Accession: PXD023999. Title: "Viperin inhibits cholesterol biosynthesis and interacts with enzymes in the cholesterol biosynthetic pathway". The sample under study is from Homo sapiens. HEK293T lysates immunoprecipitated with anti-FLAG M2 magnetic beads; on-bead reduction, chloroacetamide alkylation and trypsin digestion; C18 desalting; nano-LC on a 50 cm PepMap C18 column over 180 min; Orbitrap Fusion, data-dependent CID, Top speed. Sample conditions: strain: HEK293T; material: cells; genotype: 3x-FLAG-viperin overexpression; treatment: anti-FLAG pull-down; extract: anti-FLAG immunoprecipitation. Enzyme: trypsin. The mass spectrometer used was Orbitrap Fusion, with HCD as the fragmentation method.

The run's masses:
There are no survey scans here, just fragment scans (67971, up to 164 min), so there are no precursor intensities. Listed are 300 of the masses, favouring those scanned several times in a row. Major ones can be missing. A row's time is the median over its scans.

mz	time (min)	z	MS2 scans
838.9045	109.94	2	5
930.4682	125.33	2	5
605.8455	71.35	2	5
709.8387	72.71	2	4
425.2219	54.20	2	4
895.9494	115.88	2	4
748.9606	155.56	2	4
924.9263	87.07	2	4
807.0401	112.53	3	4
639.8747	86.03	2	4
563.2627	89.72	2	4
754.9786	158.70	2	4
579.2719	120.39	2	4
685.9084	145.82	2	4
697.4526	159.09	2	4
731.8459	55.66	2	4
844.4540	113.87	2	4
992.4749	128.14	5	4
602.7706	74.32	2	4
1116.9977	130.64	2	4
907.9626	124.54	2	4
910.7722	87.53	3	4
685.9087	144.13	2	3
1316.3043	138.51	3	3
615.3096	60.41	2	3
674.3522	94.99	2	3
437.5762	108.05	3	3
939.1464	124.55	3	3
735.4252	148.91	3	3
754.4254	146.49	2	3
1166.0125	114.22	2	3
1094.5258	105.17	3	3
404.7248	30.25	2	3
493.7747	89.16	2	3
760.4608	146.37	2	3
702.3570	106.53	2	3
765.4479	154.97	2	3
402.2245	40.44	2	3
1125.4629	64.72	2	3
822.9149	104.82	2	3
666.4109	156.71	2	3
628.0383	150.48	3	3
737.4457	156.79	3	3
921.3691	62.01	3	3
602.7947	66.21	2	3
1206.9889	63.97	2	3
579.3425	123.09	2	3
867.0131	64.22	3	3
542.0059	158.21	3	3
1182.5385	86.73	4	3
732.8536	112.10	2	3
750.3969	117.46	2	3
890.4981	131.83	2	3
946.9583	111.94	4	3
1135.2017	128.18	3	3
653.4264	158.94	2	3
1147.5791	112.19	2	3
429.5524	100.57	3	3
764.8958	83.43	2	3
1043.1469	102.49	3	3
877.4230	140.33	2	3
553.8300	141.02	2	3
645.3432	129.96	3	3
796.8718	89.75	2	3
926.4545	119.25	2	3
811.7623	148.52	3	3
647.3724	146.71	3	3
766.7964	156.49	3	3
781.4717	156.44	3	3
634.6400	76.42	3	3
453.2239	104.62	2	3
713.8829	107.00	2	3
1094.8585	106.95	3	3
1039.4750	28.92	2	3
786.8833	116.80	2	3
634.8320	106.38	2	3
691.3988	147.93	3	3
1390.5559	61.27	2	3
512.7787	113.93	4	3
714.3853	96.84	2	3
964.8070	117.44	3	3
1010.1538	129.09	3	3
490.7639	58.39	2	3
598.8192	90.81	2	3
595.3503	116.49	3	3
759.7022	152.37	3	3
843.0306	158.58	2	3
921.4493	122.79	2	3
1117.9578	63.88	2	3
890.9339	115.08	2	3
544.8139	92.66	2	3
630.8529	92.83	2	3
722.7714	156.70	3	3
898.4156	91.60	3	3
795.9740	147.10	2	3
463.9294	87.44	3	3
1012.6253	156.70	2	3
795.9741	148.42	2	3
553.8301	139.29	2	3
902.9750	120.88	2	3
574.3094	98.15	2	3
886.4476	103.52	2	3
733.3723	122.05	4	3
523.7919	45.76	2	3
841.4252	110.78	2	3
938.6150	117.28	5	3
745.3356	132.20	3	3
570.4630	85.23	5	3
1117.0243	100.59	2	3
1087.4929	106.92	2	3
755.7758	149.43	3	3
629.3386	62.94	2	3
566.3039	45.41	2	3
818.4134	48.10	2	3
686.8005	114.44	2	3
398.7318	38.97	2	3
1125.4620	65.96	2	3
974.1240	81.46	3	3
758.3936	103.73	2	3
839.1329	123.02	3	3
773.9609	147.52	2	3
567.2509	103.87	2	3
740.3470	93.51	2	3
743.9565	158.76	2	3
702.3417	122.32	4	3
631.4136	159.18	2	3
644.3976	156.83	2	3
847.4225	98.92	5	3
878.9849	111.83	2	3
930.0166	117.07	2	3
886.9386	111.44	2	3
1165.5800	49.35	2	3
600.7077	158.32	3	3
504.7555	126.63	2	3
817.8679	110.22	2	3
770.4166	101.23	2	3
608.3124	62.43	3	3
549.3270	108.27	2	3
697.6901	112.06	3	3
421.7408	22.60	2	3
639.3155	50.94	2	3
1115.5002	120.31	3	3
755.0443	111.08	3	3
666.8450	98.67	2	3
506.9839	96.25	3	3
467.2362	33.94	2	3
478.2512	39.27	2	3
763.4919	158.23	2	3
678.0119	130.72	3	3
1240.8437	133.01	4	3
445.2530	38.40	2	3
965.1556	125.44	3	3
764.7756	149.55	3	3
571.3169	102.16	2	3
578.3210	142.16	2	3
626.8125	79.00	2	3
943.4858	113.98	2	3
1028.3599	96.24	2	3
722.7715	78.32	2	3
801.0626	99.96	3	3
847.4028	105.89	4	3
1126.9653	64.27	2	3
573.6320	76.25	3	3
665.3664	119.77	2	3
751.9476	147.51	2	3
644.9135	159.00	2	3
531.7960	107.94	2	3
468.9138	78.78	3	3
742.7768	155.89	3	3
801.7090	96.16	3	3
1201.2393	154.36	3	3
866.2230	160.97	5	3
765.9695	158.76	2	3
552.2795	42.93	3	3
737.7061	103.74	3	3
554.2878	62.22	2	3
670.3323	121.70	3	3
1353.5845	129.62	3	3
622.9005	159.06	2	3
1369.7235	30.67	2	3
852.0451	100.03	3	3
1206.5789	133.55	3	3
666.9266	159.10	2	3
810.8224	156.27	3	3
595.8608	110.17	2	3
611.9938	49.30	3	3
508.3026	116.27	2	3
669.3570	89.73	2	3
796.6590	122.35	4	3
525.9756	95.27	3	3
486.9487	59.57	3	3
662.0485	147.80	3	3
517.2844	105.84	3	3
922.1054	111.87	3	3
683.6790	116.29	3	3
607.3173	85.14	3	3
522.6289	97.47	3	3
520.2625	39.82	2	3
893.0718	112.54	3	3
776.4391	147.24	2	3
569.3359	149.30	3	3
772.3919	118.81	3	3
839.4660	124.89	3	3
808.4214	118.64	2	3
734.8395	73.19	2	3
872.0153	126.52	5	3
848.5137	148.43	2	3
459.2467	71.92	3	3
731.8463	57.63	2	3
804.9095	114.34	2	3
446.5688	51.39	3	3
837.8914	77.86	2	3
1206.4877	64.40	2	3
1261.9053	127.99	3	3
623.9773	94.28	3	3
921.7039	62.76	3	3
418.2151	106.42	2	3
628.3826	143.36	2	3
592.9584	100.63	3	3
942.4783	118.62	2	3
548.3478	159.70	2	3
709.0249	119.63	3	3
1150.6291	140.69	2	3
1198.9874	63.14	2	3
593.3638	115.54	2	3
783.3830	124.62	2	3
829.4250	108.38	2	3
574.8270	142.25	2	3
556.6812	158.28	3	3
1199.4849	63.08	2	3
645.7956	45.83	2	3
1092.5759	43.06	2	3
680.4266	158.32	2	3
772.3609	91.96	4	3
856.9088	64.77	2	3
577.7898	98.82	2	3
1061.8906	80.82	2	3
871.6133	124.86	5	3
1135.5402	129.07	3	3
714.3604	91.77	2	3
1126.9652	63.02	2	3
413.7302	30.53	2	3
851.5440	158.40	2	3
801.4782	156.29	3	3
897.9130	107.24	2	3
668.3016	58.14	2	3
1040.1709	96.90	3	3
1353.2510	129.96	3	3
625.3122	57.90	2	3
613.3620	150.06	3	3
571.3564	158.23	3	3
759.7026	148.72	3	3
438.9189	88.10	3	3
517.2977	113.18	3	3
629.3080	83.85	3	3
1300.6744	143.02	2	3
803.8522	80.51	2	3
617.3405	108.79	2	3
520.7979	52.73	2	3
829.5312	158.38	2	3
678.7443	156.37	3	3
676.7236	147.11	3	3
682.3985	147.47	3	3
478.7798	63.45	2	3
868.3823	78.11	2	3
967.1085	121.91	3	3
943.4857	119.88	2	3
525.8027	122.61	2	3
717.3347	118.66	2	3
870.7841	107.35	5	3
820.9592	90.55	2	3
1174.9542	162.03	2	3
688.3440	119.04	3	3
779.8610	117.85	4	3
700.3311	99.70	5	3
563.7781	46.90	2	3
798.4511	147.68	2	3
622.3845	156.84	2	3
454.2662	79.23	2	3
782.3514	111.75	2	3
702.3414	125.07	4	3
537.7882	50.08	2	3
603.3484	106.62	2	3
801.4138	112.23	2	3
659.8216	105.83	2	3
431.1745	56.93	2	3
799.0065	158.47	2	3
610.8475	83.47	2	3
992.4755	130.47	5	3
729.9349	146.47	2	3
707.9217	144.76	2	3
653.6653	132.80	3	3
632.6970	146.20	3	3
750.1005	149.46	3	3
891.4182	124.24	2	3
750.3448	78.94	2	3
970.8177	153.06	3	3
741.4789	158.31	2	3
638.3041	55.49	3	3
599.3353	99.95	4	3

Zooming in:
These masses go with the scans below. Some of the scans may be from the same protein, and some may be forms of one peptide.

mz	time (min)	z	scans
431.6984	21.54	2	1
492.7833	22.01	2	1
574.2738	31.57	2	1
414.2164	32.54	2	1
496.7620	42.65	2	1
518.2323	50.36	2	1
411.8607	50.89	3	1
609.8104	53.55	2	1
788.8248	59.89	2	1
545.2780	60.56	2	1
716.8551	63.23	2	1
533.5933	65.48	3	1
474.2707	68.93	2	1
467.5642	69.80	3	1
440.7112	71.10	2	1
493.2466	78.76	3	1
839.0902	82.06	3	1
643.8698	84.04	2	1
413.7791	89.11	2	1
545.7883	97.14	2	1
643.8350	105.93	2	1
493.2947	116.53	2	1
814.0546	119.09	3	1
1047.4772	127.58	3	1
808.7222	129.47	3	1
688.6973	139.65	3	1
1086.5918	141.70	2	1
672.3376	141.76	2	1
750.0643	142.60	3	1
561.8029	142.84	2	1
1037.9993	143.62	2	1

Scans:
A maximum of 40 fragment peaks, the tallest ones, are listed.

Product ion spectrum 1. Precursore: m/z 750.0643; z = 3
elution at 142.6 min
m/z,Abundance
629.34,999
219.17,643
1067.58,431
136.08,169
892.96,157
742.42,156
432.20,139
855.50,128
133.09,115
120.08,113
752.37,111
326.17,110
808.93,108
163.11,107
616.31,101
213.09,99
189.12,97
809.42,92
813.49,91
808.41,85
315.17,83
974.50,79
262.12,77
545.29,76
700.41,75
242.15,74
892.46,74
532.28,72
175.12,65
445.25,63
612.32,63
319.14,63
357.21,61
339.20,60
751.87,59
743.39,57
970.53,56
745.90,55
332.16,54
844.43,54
Marked peaks:
m/z 629.34: y(12)++
m/z 136.08: imm Y
m/z 892.96: b(16)++ iso1
m/z 432.20: b(3)
m/z 120.08: imm F
m/z 189.12: y(2)
m/z 808.41: b(14)++
m/z 545.29: b(4)
m/z 892.46: b(16)++
m/z 751.87: b(13)++
m/z 970.53: y(9)
m/z 332.16: PAY internal
m/z 844.43: b(7)
Peptide: FFHLADLFLSSSHLPAYLVA
Probability correct: 90%

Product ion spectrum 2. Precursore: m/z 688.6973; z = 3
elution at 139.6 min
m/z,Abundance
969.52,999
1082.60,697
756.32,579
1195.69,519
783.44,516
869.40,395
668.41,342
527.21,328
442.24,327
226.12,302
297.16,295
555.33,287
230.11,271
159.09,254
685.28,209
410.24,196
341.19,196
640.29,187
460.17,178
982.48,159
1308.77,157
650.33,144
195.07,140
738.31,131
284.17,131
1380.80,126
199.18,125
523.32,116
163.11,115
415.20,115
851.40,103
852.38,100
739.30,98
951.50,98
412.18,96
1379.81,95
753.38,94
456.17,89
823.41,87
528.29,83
Marked peaks:
m/z 969.52: y(8)
m/z 1082.60: y(9)
m/z 756.32: b(7)
m/z 1195.69: y(10)
m/z 783.44: y(7)
m/z 869.40: b(8)
m/z 668.41: y(6)
m/z 442.24: y(4)
m/z 226.12: PQ internal
m/z 297.16: PQA internal
m/z 555.33: y(5)
m/z 230.11: b(2)
m/z 159.09: imm W
m/z 685.28: b(6)
m/z 410.24: PQAI internal
m/z 341.19: y(3)
m/z 460.17: b(4)
m/z 982.48: b(9)
m/z 1308.77: y(11)
m/z 738.31: b(7)-H2O
m/z 284.17: y(2)
m/z 523.32: PQAII internal
m/z 415.20: IWD internal
m/z 851.40: b(8)-H2O
m/z 852.38: b(8)-NH3
m/z 951.50: y(8)-H2O
m/z 412.18: DPQA internal
m/z 1379.81: y(12)
m/z 456.17: QDDP internal
Peptide: TQDDPQAIIIWDILTGHK
Probability correct: 99%

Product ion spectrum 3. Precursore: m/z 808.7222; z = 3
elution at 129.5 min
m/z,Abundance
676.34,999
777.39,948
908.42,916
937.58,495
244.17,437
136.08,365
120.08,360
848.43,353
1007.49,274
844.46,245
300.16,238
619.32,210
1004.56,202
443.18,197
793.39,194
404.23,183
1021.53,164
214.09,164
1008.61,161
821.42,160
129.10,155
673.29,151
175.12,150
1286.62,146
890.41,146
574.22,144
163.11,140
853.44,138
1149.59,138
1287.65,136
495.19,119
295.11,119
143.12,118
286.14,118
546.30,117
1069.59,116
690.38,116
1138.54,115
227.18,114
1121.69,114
Marked peaks:
m/z 676.34: y(7)
m/z 777.39: y(8)
m/z 908.42: y(9)
m/z 120.08: imm F
m/z 1007.49: y(10)
m/z 844.46: b(8)
m/z 300.16: b(3)
m/z 619.32: y(6)
m/z 443.18: PSEE internal
m/z 404.23: y(4)
m/z 673.29: PSEEMV internal
m/z 175.12: y(1)
m/z 1286.62: b(12)
m/z 890.41: y(9)-H2O
m/z 574.22: PSEEM internal
m/z 546.30: b(5)
m/z 1138.54: y(11)
Peptide: GELFVGQLPSEEMVMTGSQGATR
Probability correct: 99%

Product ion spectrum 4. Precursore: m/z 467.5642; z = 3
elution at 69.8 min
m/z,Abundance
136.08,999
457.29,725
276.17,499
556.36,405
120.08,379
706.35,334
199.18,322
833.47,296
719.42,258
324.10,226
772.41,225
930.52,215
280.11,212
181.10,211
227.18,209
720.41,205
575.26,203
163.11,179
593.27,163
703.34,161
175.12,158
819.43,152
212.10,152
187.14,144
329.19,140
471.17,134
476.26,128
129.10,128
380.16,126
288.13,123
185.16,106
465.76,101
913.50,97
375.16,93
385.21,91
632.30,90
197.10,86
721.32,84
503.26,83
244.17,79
Marked peaks:
m/z 136.08: imm Y
m/z 457.29: y(4)
m/z 556.36: y(5)
m/z 120.08: imm F
m/z 833.47: y(7)
m/z 719.42: y(6)
m/z 324.10: b(2)
m/z 930.52: y(8)
m/z 212.10: PN internal
m/z 471.17: b(3)
m/z 476.26: YVGR internal
m/z 129.10: y(1)-H2O
m/z 465.76: y(8)++
m/z 913.50: y(8)-NH3
m/z 375.16: PNY internal
m/z 244.17: y(2)
Peptide: YC[+57.0215]FPNYVGRPK
Probability correct: 99%

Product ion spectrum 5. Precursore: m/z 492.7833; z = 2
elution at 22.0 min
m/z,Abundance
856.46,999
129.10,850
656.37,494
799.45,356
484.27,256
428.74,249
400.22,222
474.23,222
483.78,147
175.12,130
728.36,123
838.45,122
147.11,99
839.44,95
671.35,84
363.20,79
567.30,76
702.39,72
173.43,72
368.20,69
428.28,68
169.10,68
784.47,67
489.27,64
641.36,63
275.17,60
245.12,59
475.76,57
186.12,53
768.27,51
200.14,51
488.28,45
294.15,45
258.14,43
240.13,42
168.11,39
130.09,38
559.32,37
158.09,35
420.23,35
Marked peaks:
m/z 856.46: y(9)
m/z 129.10: y(1)-H2O
m/z 799.45: y(8)
m/z 484.27: precursor-NH3++
m/z 428.74: y(9)++
m/z 400.22: y(8)++
m/z 483.78: precursor-H2O++
m/z 838.45: b(9)
m/z 147.11: y(1)
m/z 839.44: y(9)-NH3
m/z 702.39: y(7)
m/z 169.10: b(2)-NH3
m/z 489.27: y(5)
m/z 186.12: b(2)
m/z 168.11: b(2)-H2O
m/z 130.09: y(1)-NH3
Peptide: KGPGRPTGSK
Probability correct: 99%
Another precursor seems to contribute: AKKPAAAAGAK [z=2] - b(2) 200.14, y(3) 275.17, y(6) 488.28, y(7) 559.32, y(8) 656.37, y(9) 784.47

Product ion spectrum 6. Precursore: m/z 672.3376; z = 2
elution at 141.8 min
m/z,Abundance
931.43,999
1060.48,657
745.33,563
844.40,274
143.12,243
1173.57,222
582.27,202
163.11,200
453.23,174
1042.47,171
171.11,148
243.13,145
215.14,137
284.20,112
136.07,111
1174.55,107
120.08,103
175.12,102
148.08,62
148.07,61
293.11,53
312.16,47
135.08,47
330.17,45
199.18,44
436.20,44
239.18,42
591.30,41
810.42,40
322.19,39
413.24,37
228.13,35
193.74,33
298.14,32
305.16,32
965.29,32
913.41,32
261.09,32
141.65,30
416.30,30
Marked peaks:
m/z 931.43: y(7)
m/z 1060.48: y(8)
m/z 745.33: y(5)
m/z 844.40: y(6)
m/z 143.12: a(2)
m/z 1173.57: y(9)
m/z 582.27: y(4)
m/z 453.23: y(3)
m/z 1042.47: y(8)-H2O
m/z 171.11: b(2)
m/z 243.13: LE internal
m/z 215.14: LE-CO internal
m/z 284.20: b(3)
m/z 136.07: imm Y
m/z 120.08: imm F
m/z 175.12: y(1)
m/z 293.11: YE internal
m/z 312.16: LES-H2O internal
m/z 330.17: LES internal
m/z 436.20: y(3)-NH3
m/z 322.19: y(2)
m/z 413.24: b(4)
m/z 305.16: y(2)-NH3
m/z 261.09: EM internal
Peptide: GLLESVYEMFR
Probability correct: 99%

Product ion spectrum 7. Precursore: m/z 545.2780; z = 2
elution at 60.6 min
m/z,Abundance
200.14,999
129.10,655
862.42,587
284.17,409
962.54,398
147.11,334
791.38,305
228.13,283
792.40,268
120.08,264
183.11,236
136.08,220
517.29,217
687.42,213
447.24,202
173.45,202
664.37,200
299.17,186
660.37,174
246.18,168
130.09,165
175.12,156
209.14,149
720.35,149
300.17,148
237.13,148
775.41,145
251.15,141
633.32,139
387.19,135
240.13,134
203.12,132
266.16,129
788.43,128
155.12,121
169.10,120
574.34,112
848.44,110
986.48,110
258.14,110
Marked peaks:
m/z 200.14: a(2)
m/z 129.10: y(1)-H2O
m/z 862.42: y(7)
m/z 284.17: y(2)
m/z 147.11: y(1)
m/z 791.38: y(6)
m/z 228.13: b(2)
m/z 136.08: imm Y
m/z 447.24: y(3)
m/z 299.17: b(3)
m/z 130.09: y(1)-NH3
m/z 720.35: y(5)
m/z 633.32: y(4)
m/z 387.19: y(6)-H2O++
m/z 266.16: y(2)-H2O
Peptide: NLAASWYHK
Probability correct: 99%
Another precursor seems to contribute: KGIQFLQEK [z=2] - b(5) 574.34, y(5) 664.37, b(6) 687.42, y(8) 962.54

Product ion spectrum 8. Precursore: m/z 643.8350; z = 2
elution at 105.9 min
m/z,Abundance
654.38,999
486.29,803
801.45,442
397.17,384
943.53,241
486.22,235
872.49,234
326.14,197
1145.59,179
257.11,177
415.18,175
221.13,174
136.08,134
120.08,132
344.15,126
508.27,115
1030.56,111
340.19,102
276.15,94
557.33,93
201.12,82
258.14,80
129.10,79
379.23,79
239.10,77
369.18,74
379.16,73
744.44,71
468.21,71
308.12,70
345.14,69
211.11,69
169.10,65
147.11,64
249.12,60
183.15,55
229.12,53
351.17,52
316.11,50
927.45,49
Marked peaks:
m/z 801.45: y(8)
m/z 397.17: b(4)-H2O
m/z 486.22: b(5)
m/z 872.49: y(9)
m/z 415.18: b(4)
m/z 136.08: imm Y
m/z 508.27: y(5)
m/z 1030.56: b(11)-H2O
m/z 239.10: y(2)
m/z 468.21: b(5)-H2O
m/z 316.11: b(3)
Peptide: GEEVAVPPGLVGY
Probability correct: 70%

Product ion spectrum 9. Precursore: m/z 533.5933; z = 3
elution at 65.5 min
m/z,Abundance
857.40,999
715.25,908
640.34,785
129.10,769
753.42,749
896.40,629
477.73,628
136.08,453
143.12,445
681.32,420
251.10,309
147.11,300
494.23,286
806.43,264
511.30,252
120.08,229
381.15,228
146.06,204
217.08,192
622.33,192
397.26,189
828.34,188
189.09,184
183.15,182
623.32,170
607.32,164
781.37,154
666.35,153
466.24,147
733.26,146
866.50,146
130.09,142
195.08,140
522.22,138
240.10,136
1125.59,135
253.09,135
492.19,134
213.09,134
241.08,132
Marked peaks:
m/z 715.25: b(7)-H2O
m/z 640.34: y(5)
m/z 129.10: y(1)-H2O
m/z 753.42: y(6)
m/z 147.11: y(1)
m/z 494.23: LENH internal
m/z 511.30: y(4)
m/z 381.15: ENH internal
m/z 622.33: y(5)-H2O
m/z 397.26: y(3)
m/z 828.34: b(8)-H2O
m/z 733.26: b(7)
m/z 130.09: y(1)-NH3
m/z 240.10: b(2)-H2O
m/z 1125.59: y(10)
m/z 241.08: b(2)-NH3
Peptide: QESEGSDLLENHIK
Probability correct: 99%

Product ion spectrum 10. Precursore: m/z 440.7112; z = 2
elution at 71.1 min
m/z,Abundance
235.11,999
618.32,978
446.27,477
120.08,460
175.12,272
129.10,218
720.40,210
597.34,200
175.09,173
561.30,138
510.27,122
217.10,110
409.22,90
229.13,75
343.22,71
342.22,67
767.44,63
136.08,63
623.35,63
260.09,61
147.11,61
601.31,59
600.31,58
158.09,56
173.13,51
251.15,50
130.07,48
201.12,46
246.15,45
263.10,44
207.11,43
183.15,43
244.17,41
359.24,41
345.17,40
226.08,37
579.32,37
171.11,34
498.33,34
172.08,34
Marked peaks:
m/z 235.11: a(2)
m/z 618.32: y(6)
m/z 446.27: y(4)
m/z 120.08: imm F
m/z 175.12: y(1)
m/z 561.30: y(5)
m/z 229.13: y(2)-NH3
m/z 342.22: y(3)-NH3
m/z 260.09: GDS internal
m/z 600.31: y(6)-H2O
m/z 158.09: y(1)-NH3
m/z 173.13: SL-CO internal
m/z 201.12: SL internal
m/z 246.15: y(2)
m/z 263.10: b(2)
m/z 359.24: y(3)
Peptide: DFGDSLAR
Probability correct: 99%

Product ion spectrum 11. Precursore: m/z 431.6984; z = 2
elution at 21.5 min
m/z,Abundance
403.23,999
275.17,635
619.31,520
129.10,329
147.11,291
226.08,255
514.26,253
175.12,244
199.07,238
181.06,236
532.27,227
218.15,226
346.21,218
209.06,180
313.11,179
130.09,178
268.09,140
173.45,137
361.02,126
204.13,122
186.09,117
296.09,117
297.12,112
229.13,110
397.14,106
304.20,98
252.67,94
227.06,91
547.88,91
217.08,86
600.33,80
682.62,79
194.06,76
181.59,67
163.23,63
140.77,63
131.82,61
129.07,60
Marked peaks:
m/z 403.23: y(5)
m/z 275.17: y(3)
m/z 619.31: y(7)
m/z 129.10: y(1)-H2O
m/z 147.11: y(1)
m/z 226.08: b(2)-H2O
m/z 514.26: y(6)-H2O
m/z 199.07: SE-H2O internal
m/z 532.27: y(6)
m/z 218.15: y(2)
m/z 346.21: y(4)
m/z 313.11: b(3)-H2O
m/z 130.09: y(1)-NH3
m/z 186.09: GAG internal
m/z 227.06: b(2)-NH3
m/z 217.08: SE internal
m/z 129.07: GA internal
Peptide: ENSEGAGAK
Probability correct: 99%

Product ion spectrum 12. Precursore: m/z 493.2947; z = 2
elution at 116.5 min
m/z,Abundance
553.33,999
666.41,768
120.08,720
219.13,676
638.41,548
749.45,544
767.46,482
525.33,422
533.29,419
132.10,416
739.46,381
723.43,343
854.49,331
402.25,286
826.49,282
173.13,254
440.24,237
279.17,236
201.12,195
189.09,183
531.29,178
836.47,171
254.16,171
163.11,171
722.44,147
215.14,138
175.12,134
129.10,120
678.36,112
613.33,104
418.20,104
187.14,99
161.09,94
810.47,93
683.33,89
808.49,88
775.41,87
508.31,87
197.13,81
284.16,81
Marked peaks:
m/z 553.33: b(4)
m/z 666.41: b(5)
m/z 219.13: y(2)
m/z 638.41: a(5)
m/z 749.45: b(6)-H2O
m/z 767.46: b(6)
m/z 525.33: a(4)
m/z 132.10: y(1)
m/z 739.46: a(6)
m/z 854.49: b(7)
m/z 826.49: a(7)
m/z 440.24: b(3)
m/z 201.12: y(2)-H2O
m/z 189.09: TS internal
m/z 836.47: b(7)-H2O
m/z 254.16: b(2)
m/z 215.14: LT internal
m/z 187.14: LT-CO internal
m/z 161.09: TS-CO internal
m/z 197.13: LT-H2O internal
Peptide: RPWILTSL
Probability correct: 99%

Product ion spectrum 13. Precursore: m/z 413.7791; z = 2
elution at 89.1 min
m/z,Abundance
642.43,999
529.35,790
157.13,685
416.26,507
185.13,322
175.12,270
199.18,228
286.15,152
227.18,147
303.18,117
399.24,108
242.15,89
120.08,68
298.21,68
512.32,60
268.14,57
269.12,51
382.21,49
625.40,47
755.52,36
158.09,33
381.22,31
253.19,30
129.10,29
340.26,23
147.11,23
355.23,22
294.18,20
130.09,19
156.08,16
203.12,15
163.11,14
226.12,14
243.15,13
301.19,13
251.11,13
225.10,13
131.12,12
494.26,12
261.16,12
Marked peaks:
m/z 642.43: y(5)
m/z 529.35: y(4)
m/z 157.13: a(2)
m/z 416.26: y(3)
m/z 185.13: b(2)
m/z 175.12: y(1)
m/z 199.18: LL-CO internal
m/z 286.15: y(2)-NH3
m/z 227.18: LL internal
m/z 303.18: y(2)
m/z 399.24: y(3)-NH3
m/z 242.15: LQ internal
m/z 298.21: b(3)
m/z 512.32: y(4)-NH3
m/z 625.40: y(5)-NH3
m/z 755.52: y(6)
m/z 158.09: y(1)-NH3
m/z 340.26: LLL internal
m/z 355.23: LLQ internal
Peptide: ALLLLQR
Probability correct: 99%

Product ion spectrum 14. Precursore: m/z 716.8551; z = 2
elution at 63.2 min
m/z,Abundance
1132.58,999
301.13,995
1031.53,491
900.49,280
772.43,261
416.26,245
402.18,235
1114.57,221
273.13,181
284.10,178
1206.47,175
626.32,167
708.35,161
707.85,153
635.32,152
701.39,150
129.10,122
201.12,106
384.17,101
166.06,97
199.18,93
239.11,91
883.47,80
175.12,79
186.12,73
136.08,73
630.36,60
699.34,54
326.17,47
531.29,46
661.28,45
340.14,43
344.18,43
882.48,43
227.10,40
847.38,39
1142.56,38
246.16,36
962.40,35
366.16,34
Marked peaks:
m/z 1132.58: y(11)
m/z 301.13: b(2)
m/z 1031.53: y(10)
m/z 900.49: y(9)
m/z 772.43: y(8)
m/z 416.26: y(4)
m/z 402.18: b(3)
m/z 1114.57: y(11)-H2O
m/z 273.13: a(2)
m/z 626.32: y(12)-H2O++
m/z 708.35: precursor-H2O++ iso1
m/z 707.85: precursor-H2O++
m/z 635.32: y(12)++
m/z 701.39: y(7)
m/z 384.17: b(3)-H2O
m/z 239.11: HT internal
m/z 883.47: y(9)-NH3
m/z 175.12: y(1)
m/z 136.08: imm Y
m/z 630.36: y(6)
m/z 531.29: y(5)
m/z 661.28: b(5)
m/z 882.48: y(9)-H2O
m/z 246.16: y(2)
Peptide: YHTMQAAVDAVAR
Probability correct: 99%

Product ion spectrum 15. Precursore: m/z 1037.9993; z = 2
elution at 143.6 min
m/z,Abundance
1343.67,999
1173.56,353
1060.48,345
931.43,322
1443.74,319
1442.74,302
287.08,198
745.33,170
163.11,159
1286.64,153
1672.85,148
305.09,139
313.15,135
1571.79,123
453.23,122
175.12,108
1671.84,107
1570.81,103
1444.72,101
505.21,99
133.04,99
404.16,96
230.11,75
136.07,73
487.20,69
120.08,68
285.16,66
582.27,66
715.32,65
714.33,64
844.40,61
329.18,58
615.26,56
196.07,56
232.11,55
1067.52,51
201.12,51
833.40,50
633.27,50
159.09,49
Compared with scan 6, this peptide measures about 731.32 Da heavier. The peaks in common include scan 6's y(1), y(3), y(4), y(5), y(6), y(7), y(8) and y(9).
Marked peaks:
m/z 1343.67: y(11)
m/z 1173.56: y(9)
m/z 1060.48: y(8)
m/z 931.43: y(7)
m/z 1443.74: y(12) iso1
m/z 1442.74: y(12)
m/z 287.08: b(3)-H2O
m/z 745.33: y(5)
m/z 1286.64: y(10)
m/z 1672.85: y(14) iso1
m/z 305.09: b(3)
m/z 453.23: y(3)
m/z 175.12: y(1)
m/z 1671.84: y(14)
m/z 1570.81: y(13)
m/z 505.21: b(5)
m/z 133.04: imm C(cam)
m/z 404.16: b(4)
m/z 230.11: TQ internal
m/z 136.07: imm Y
m/z 487.20: b(5)-H2O
m/z 120.08: imm F
m/z 285.16: QVG internal
m/z 582.27: y(4)
m/z 715.32: b(7)-NH3
m/z 714.33: b(7)-H2O
m/z 844.40: y(6)
m/z 329.18: VTQ internal
m/z 615.26: b(6)-H2O
m/z 201.12: VT internal
m/z 633.27: b(6)
Peptide: GSC[+57.0215]VTQVGLLESVYEMFR
Probability correct: 99%

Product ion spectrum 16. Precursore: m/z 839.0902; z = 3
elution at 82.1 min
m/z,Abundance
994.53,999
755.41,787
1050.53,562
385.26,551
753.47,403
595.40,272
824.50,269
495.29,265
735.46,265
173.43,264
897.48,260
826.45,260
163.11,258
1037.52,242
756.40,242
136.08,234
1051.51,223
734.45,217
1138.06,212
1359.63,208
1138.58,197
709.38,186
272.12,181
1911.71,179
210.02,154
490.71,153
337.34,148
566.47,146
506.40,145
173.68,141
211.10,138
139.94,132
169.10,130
Marked peaks:
m/z 994.53: y(10)
m/z 755.41: y(7)
m/z 1050.53: b(9)
m/z 385.26: y(3)
m/z 897.48: y(9)
m/z 826.45: y(8)
m/z 1037.52: y(19)++
m/z 136.08: imm Y
m/z 169.10: PA internal
Peptide: LQAEPRPEEPPNYPAAPASDPLR
Probability correct: 90%

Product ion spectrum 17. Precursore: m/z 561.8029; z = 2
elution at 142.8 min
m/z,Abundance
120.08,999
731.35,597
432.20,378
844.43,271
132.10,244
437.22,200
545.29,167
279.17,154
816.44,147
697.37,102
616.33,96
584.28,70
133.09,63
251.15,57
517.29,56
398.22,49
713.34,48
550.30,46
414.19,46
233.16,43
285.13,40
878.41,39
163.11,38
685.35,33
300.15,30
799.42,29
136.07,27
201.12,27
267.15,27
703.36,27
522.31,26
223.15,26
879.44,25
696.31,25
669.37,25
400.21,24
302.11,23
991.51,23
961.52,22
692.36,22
Against scan 1, the neutral mass is about 1125.58 Da lighter. The peaks in common include scan 1's b(3), b(4) and b(7).
Marked peaks:
m/z 120.08: imm F
m/z 731.35: b(6)
m/z 432.20: b(3)
m/z 844.43: b(7)
m/z 132.10: y(1)
m/z 437.22: HLAD internal
m/z 545.29: b(4)
m/z 279.17: y(2)
m/z 816.44: a(7)
m/z 616.33: b(5)
m/z 251.15: HL internal
m/z 517.29: a(4)
m/z 398.22: FHL internal
m/z 713.34: b(6)-H2O
m/z 414.19: b(3)-H2O
m/z 285.13: FH internal
m/z 300.15: LAD internal
m/z 267.15: a(2)
m/z 703.36: a(6)
m/z 223.15: HL-CO internal
m/z 991.51: b(8)
Peptide: FFHLADLFL
Probability correct: 99%

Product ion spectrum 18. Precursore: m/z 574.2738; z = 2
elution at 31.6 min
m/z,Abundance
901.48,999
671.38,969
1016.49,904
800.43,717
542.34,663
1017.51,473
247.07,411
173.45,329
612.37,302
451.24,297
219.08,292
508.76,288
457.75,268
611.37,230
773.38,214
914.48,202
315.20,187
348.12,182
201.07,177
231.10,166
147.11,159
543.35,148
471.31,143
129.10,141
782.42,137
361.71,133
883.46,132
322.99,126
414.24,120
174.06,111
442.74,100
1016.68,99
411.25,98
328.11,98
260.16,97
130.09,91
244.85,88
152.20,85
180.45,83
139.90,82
Marked peaks:
m/z 901.48: y(8)
m/z 671.38: y(6)
m/z 1016.49: y(9)
m/z 800.43: y(7)
m/z 542.34: y(5)
m/z 247.07: b(2)
m/z 451.24: y(8)++
m/z 219.08: a(2)
m/z 508.76: y(9)++
m/z 315.20: y(3)
m/z 348.12: b(3)
m/z 231.10: TE internal
m/z 147.11: y(1)
m/z 129.10: y(1)-H2O
m/z 782.42: y(7)-H2O
m/z 883.46: y(8)-H2O
m/z 130.09: y(1)-NH3
Peptide: MDTEEARPAK
Probability correct: 99%

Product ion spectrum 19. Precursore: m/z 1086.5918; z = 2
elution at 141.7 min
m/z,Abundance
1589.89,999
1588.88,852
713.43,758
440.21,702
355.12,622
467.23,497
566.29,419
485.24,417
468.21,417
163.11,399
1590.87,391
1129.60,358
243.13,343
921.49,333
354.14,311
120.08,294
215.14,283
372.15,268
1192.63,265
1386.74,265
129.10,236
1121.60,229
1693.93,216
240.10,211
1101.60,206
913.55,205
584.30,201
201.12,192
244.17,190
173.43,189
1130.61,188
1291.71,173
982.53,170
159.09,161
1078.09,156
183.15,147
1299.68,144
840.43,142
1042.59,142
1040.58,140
Marked peaks:
m/z 1589.89: y(16) iso1
m/z 1588.88: y(16)
m/z 355.12: b(3)-NH3
m/z 467.23: b(4)-H2O
m/z 566.29: b(5)-H2O
m/z 485.24: b(4)
m/z 468.21: b(4)-NH3
m/z 921.49: y(9)
m/z 354.14: b(3)-H2O
m/z 372.15: b(3)
m/z 1192.63: y(12)
m/z 129.10: y(1)-H2O
m/z 1121.60: y(11)
m/z 240.10: b(2)-NH3
m/z 584.30: b(5)
m/z 201.12: SL internal
m/z 1291.71: y(13)
m/z 1078.09: precursor-NH3++
Peptide: QQDIVPSLVASIGDTTSSLLK
Probability correct: 90%

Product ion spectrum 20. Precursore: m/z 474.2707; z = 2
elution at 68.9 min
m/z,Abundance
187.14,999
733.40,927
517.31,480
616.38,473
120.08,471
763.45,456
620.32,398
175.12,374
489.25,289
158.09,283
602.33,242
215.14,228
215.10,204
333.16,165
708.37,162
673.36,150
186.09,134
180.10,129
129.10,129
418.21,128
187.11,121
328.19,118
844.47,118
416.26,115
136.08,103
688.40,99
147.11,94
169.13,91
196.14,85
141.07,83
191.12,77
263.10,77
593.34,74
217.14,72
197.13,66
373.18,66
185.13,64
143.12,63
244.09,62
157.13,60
Marked peaks:
m/z 187.14: a(2)
m/z 733.40: y(6)
m/z 620.32: y(5)
m/z 175.12: y(1)
m/z 158.09: y(1)-NH3
m/z 215.14: b(2)
m/z 197.13: b(2)-H2O
m/z 373.18: y(3)-NH3
Peptide: TILMVTNR
Probability correct: 90%
Another precursor seems to contribute: NAFVTGIAR [z=2] - b(2) 186.09, b(3) 333.16, y(4) 416.26, y(5) 517.31, y(6) 616.38, y(7) 763.45

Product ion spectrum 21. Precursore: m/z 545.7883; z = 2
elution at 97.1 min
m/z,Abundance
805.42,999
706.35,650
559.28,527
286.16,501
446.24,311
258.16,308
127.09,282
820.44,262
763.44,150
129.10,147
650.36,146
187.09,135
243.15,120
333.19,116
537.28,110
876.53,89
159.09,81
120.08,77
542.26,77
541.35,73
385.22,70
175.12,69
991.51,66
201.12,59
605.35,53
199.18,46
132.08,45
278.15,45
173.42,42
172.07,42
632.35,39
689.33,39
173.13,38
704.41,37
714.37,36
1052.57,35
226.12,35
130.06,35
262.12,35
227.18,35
Marked peaks:
m/z 805.42: y(7)
m/z 706.35: y(6)
m/z 559.28: y(5)
m/z 286.16: b(2)
m/z 258.16: a(2)
m/z 333.19: y(3)
m/z 537.28: precursor-NH3++
m/z 159.09: imm W
m/z 120.08: imm F
m/z 542.26: y(5)-NH3
m/z 385.22: b(3)
m/z 175.12: y(1)
m/z 991.51: y(8)
Peptide: VWVFPEGTR
Probability correct: 99%

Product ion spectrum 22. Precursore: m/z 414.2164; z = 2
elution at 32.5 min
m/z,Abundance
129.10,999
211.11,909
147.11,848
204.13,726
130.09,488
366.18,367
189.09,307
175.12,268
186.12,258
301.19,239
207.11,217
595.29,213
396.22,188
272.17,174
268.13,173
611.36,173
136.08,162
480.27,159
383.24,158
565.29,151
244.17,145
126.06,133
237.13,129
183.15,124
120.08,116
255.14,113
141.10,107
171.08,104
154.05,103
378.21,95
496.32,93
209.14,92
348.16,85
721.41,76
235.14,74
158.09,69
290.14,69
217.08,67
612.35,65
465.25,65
Marked peaks:
m/z 129.10: y(1)-H2O
m/z 147.11: y(1)
m/z 130.09: y(1)-NH3
m/z 366.18: DIH internal
m/z 189.09: a(2)
m/z 611.36: y(5)
m/z 383.24: y(3)
m/z 496.32: y(4)
m/z 217.08: b(2)
m/z 465.25: DIHV internal
Peptide: SEDIHVK
Probability correct: 85%
Not ruled out: SEIDHVK (prob. 5%)
More than one peptide fits the precursor and some of the fragments.

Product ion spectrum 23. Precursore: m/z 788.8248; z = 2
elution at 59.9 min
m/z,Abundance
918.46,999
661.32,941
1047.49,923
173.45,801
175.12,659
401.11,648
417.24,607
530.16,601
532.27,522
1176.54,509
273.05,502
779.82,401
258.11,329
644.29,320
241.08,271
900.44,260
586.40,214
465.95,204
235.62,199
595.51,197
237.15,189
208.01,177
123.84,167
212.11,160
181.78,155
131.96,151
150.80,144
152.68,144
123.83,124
Marked peaks:
m/z 918.46: y(7)
m/z 661.32: y(5)
m/z 1047.49: y(8)
m/z 175.12: y(1)
m/z 401.11: b(3)
m/z 417.24: y(3)
m/z 530.16: b(4)
m/z 532.27: y(4)
m/z 1176.54: y(9)
m/z 273.05: b(2)
m/z 779.82: precursor-H2O++
m/z 258.11: EQ internal
m/z 644.29: y(5)-NH3
m/z 900.44: y(7)-H2O
Peptide: C[+39.9949]EQEEEKEDLER
Probability correct: 75%

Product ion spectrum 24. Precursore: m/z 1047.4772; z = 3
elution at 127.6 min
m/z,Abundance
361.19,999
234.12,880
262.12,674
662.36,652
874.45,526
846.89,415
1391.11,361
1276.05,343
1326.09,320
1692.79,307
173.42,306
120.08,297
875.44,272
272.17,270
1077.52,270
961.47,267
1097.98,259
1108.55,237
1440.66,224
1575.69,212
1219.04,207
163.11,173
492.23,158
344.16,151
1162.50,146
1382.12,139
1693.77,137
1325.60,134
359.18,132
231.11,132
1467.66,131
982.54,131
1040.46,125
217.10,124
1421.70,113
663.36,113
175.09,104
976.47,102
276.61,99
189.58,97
Marked peaks: -
Peptide: no confident match

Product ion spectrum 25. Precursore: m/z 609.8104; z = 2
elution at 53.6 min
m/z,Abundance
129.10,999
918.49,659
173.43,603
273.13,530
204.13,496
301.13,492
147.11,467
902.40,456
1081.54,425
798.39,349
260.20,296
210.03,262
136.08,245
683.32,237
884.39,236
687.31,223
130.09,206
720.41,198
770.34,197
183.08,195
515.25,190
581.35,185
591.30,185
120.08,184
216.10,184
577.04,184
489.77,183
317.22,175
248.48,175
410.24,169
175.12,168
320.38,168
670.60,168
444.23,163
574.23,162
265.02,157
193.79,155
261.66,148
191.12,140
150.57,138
Marked peaks:
m/z 129.10: y(1)-H2O
m/z 918.49: y(9)
m/z 273.13: a(2)
m/z 204.13: y(2)
m/z 301.13: b(2)
m/z 147.11: y(1)
m/z 902.40: b(8)
m/z 1081.54: y(10)
m/z 136.08: imm Y
m/z 884.39: b(8)-H2O
m/z 687.31: b(6)
m/z 130.09: y(1)-NH3
m/z 770.34: b(7)-H2O
m/z 317.22: y(3)
m/z 574.23: b(5)
Peptide: HYGESITNIGK
Probability correct: 99%

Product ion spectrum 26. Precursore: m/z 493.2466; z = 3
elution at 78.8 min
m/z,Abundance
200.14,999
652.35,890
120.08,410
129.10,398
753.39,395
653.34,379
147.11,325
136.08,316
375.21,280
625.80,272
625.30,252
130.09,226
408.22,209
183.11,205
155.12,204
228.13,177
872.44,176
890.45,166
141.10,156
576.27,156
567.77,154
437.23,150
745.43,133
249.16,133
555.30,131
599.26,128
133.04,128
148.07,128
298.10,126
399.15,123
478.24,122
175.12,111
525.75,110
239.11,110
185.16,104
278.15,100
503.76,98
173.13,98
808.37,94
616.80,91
Marked peaks:
m/z 200.14: a(2)
m/z 652.35: y(6)
m/z 120.08: imm F
m/z 129.10: y(1)-H2O
m/z 753.39: y(7)
m/z 147.11: y(1)
m/z 625.80: y(11)++
m/z 130.09: y(1)-NH3
m/z 408.22: y(4)
m/z 228.13: b(2)
m/z 872.44: y(8)-H2O
m/z 890.45: y(8)
m/z 576.27: y(10)++
m/z 437.23: y(8)-NH3++
m/z 555.30: y(5)
m/z 133.04: imm C(cam)
m/z 298.10: C[+57.0215]H internal
m/z 399.15: TC[+57.0215]H internal
m/z 525.75: y(9)++
m/z 239.11: HT internal
m/z 278.15: y(5)++
m/z 808.37: b(7)-H2O
m/z 616.80: y(11)-H2O++
Peptide: NIVTC[+57.0215]HTPFGGFK
Probability correct: 99%

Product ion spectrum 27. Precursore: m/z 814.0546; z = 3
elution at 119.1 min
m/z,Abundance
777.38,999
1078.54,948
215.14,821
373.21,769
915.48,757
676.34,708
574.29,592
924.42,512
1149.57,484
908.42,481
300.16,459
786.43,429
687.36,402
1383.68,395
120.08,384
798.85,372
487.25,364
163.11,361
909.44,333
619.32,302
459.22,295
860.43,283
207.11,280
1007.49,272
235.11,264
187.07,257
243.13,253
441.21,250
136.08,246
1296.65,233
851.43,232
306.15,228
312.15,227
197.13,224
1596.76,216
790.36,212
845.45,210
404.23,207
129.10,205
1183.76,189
Compared with scan 3, the neutral mass is about 16.00 Da heavier. Shared peaks include that scan's b(3), y(4), y(6), y(7), y(8), y(9) and y(10).
Marked peaks:
m/z 777.38: y(8)
m/z 676.34: y(7)
m/z 908.42: y(9)
m/z 300.16: b(3)
m/z 120.08: imm F
m/z 798.85: y(15)++
m/z 619.32: y(6)
m/z 1007.49: y(10)
m/z 187.07: b(2)
m/z 790.36: y(15)-NH3++
m/z 404.23: y(4)
Peptide: GELFVGQLPSEEM[+15.9949]VMTGSQGATR
Probability correct: 85%

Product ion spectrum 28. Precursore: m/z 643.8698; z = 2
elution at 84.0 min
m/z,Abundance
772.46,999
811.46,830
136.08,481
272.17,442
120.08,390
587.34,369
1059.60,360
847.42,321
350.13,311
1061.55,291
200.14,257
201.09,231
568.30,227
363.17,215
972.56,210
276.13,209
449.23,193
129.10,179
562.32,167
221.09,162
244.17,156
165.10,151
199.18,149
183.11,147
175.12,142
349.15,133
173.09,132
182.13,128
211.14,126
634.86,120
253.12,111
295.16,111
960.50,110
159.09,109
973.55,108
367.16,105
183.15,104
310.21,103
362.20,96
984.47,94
Marked peaks:
m/z 772.46: y(8)
m/z 1059.60: y(11)
m/z 200.14: a(2)
m/z 972.56: y(10)
m/z 449.23: y(5)
m/z 129.10: y(1)-H2O
m/z 562.32: y(6)
m/z 634.86: precursor-H2O++
m/z 362.20: y(4)
Peptide: QVSSIPIISGGTK
Probability correct: 99%

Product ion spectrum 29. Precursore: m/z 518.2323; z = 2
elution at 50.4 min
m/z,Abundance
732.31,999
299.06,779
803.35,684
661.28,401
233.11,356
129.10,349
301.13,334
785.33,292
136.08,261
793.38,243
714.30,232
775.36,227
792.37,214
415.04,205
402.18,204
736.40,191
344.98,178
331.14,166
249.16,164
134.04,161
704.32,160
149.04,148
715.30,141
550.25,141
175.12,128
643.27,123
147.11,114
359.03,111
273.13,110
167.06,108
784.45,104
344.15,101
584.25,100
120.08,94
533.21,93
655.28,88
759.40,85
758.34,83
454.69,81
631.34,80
Compared with scan 14, this peptide measures about 397.25 Da lighter. Recurring here: that scan's b(2), b(3) and b(5). Shifted by that mass: scan 14's y(5) to 134.04 (y(1) here), y(6) to 233.11 (y(2) here).
Marked peaks:
m/z 732.31: b(6)
m/z 803.35: b(7)
m/z 661.28: b(5)
m/z 233.11: y(2)
m/z 301.13: b(2)
m/z 785.33: b(7)-H2O
m/z 136.08: imm Y
m/z 714.30: b(6)-H2O
m/z 775.36: a(7)
m/z 402.18: b(3)
m/z 331.14: b(5)++
m/z 134.04: y(1)
m/z 704.32: a(6)
m/z 715.30: b(6)-NH3
m/z 643.27: b(5)-H2O
m/z 273.13: a(2)
m/z 533.21: b(4)
Peptide: YHTMQAAVD
Probability correct: 99%

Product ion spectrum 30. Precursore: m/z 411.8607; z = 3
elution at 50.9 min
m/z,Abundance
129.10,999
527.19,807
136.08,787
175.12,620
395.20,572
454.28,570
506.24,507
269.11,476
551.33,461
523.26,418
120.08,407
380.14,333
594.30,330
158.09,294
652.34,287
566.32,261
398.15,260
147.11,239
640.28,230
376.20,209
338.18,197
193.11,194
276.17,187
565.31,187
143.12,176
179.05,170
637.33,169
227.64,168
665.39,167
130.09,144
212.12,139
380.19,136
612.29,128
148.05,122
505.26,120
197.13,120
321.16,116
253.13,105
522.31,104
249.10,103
Marked peaks:
m/z 527.19: b(4)
m/z 136.08: imm Y
m/z 175.12: y(1)
m/z 395.20: y(3)
m/z 506.24: y(4)-NH3
m/z 269.11: b(2)
m/z 523.26: y(4)
m/z 380.14: b(3)-H2O
m/z 594.30: y(5)
m/z 158.09: y(1)-NH3
m/z 398.15: b(3)
m/z 640.28: b(5)
m/z 338.18: y(2)
m/z 505.26: y(4)-H2O
m/z 321.16: y(2)-NH3
Peptide: HMEELAQGYR
Probability correct: 99%

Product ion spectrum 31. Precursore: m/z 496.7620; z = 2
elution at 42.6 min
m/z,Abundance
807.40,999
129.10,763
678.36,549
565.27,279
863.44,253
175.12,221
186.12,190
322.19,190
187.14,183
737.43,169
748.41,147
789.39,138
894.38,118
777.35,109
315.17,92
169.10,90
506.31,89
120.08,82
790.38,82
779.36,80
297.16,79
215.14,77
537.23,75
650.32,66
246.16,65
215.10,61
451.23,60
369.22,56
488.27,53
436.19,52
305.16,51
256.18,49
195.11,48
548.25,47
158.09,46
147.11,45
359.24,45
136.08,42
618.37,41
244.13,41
Marked peaks:
m/z 807.40: y(6)
m/z 678.36: y(5)
m/z 565.27: y(4)
m/z 175.12: y(1)
m/z 186.12: b(2)
m/z 322.19: y(2)
m/z 789.39: y(6)-H2O
m/z 315.17: b(3)
m/z 169.10: b(2)-NH3
m/z 120.08: imm F
m/z 790.38: y(6)-NH3
m/z 297.16: b(3)-H2O
m/z 451.23: y(3)
m/z 305.16: y(2)-NH3
m/z 548.25: y(4)-NH3
m/z 158.09: y(1)-NH3
Peptide: GKELNEFR
Probability correct: 99%

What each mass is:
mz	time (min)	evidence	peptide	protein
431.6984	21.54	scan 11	ENSEGAGAK	PFDN2
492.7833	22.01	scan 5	KGPGRPTGSK	HMGB2
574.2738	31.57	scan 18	MDTEEARPAK	PNO1
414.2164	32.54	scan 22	SEDIHVK	VPS13C
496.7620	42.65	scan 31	GKELNEFR	PFDN2
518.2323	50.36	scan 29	YHTMQAAVD	NOC4L
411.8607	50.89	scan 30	HMEELAQGYR	POLR3B
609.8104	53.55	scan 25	HYGESITNIGK	DDHD1
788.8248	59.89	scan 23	C[+39.9949]EQEEEKEDLER (uncertain)	RAB3GAP1, if the peptide is right
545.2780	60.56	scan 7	NLAASWYHK	VPS13C
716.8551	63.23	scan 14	YHTMQAAVDAVAR	NOC4L
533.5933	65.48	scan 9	QESEGSDLLENHIK	VPS13C
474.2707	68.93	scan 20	TILMVTNR	VPS13C
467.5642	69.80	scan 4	YC[+57.0215]FPNYVGRPK	ACTR1A (or a close relative)
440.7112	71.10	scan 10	DFGDSLAR	VPS13C
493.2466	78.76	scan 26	NIVTC[+57.0215]HTPFGGFK	ALDH1B1
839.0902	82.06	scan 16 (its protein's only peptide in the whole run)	LQAEPRPEEPPNYPAAPASDPLR	KDM5C (rests on one peptide)
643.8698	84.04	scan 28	QVSSIPIISGGTK	VPS13C
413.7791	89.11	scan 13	ALLLLQR	TELO2
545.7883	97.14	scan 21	VWVFPEGTR	AGPAT1
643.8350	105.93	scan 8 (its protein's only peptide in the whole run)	GEEVAVPPGLVGY (uncertain)	RNASEH2C, if the peptide is right (rests on one peptide)
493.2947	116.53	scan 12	RPWILTSL	COPA
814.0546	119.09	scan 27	GELFVGQLPSEEM[+15.9949]VMTGSQGATR	NOC4L
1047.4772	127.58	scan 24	no label	-
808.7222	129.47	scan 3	GELFVGQLPSEEMVMTGSQGATR	NOC4L
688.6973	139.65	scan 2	TQDDPQAIIIWDILTGHK	EIF3B
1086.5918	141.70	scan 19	QQDIVPSLVASIGDTTSSLLK	VPS13C
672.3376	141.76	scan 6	GLLESVYEMFR	PRKDC
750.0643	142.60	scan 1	FFHLADLFLSSSHLPAYLVA	NOC4L
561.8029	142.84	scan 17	FFHLADLFL	NOC4L
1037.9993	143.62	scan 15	GSC[+57.0215]VTQVGLLESVYEMFR	PRKDC

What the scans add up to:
- Scans 1, 3, 14, 17, 27 and 29: 5 peptides of Nucleolar complex protein 4 homolog (NOC4L, Q9BVI4). These scans cover residues 64-86, 182-194 and 347-366 of its 516 residues.
- Scans 6 and 15: 2 peptides of DNA-dependent protein kinase catalytic subunit (PRKDC, P78527). These scans cover residues 1789-1806 of its 4128 residues.
- Scans 7, 9, 10, 19, 20, 22 and 28: 7 peptides of Intermembrane lipid transfer protein VPS13C (VPS13C, Q709C8). These scans cover residues 589-609, 846-858, 1330-1338, 2786-2792, 3512-3519, 3612-3625 and 3644-3651 of its 3753 residues.
- Scans 11 and 31: 2 peptides of Prefoldin subunit 2 (PFDN2, Q9UHV9). These scans cover residues 112-119 and 137-145 of its 154 residues.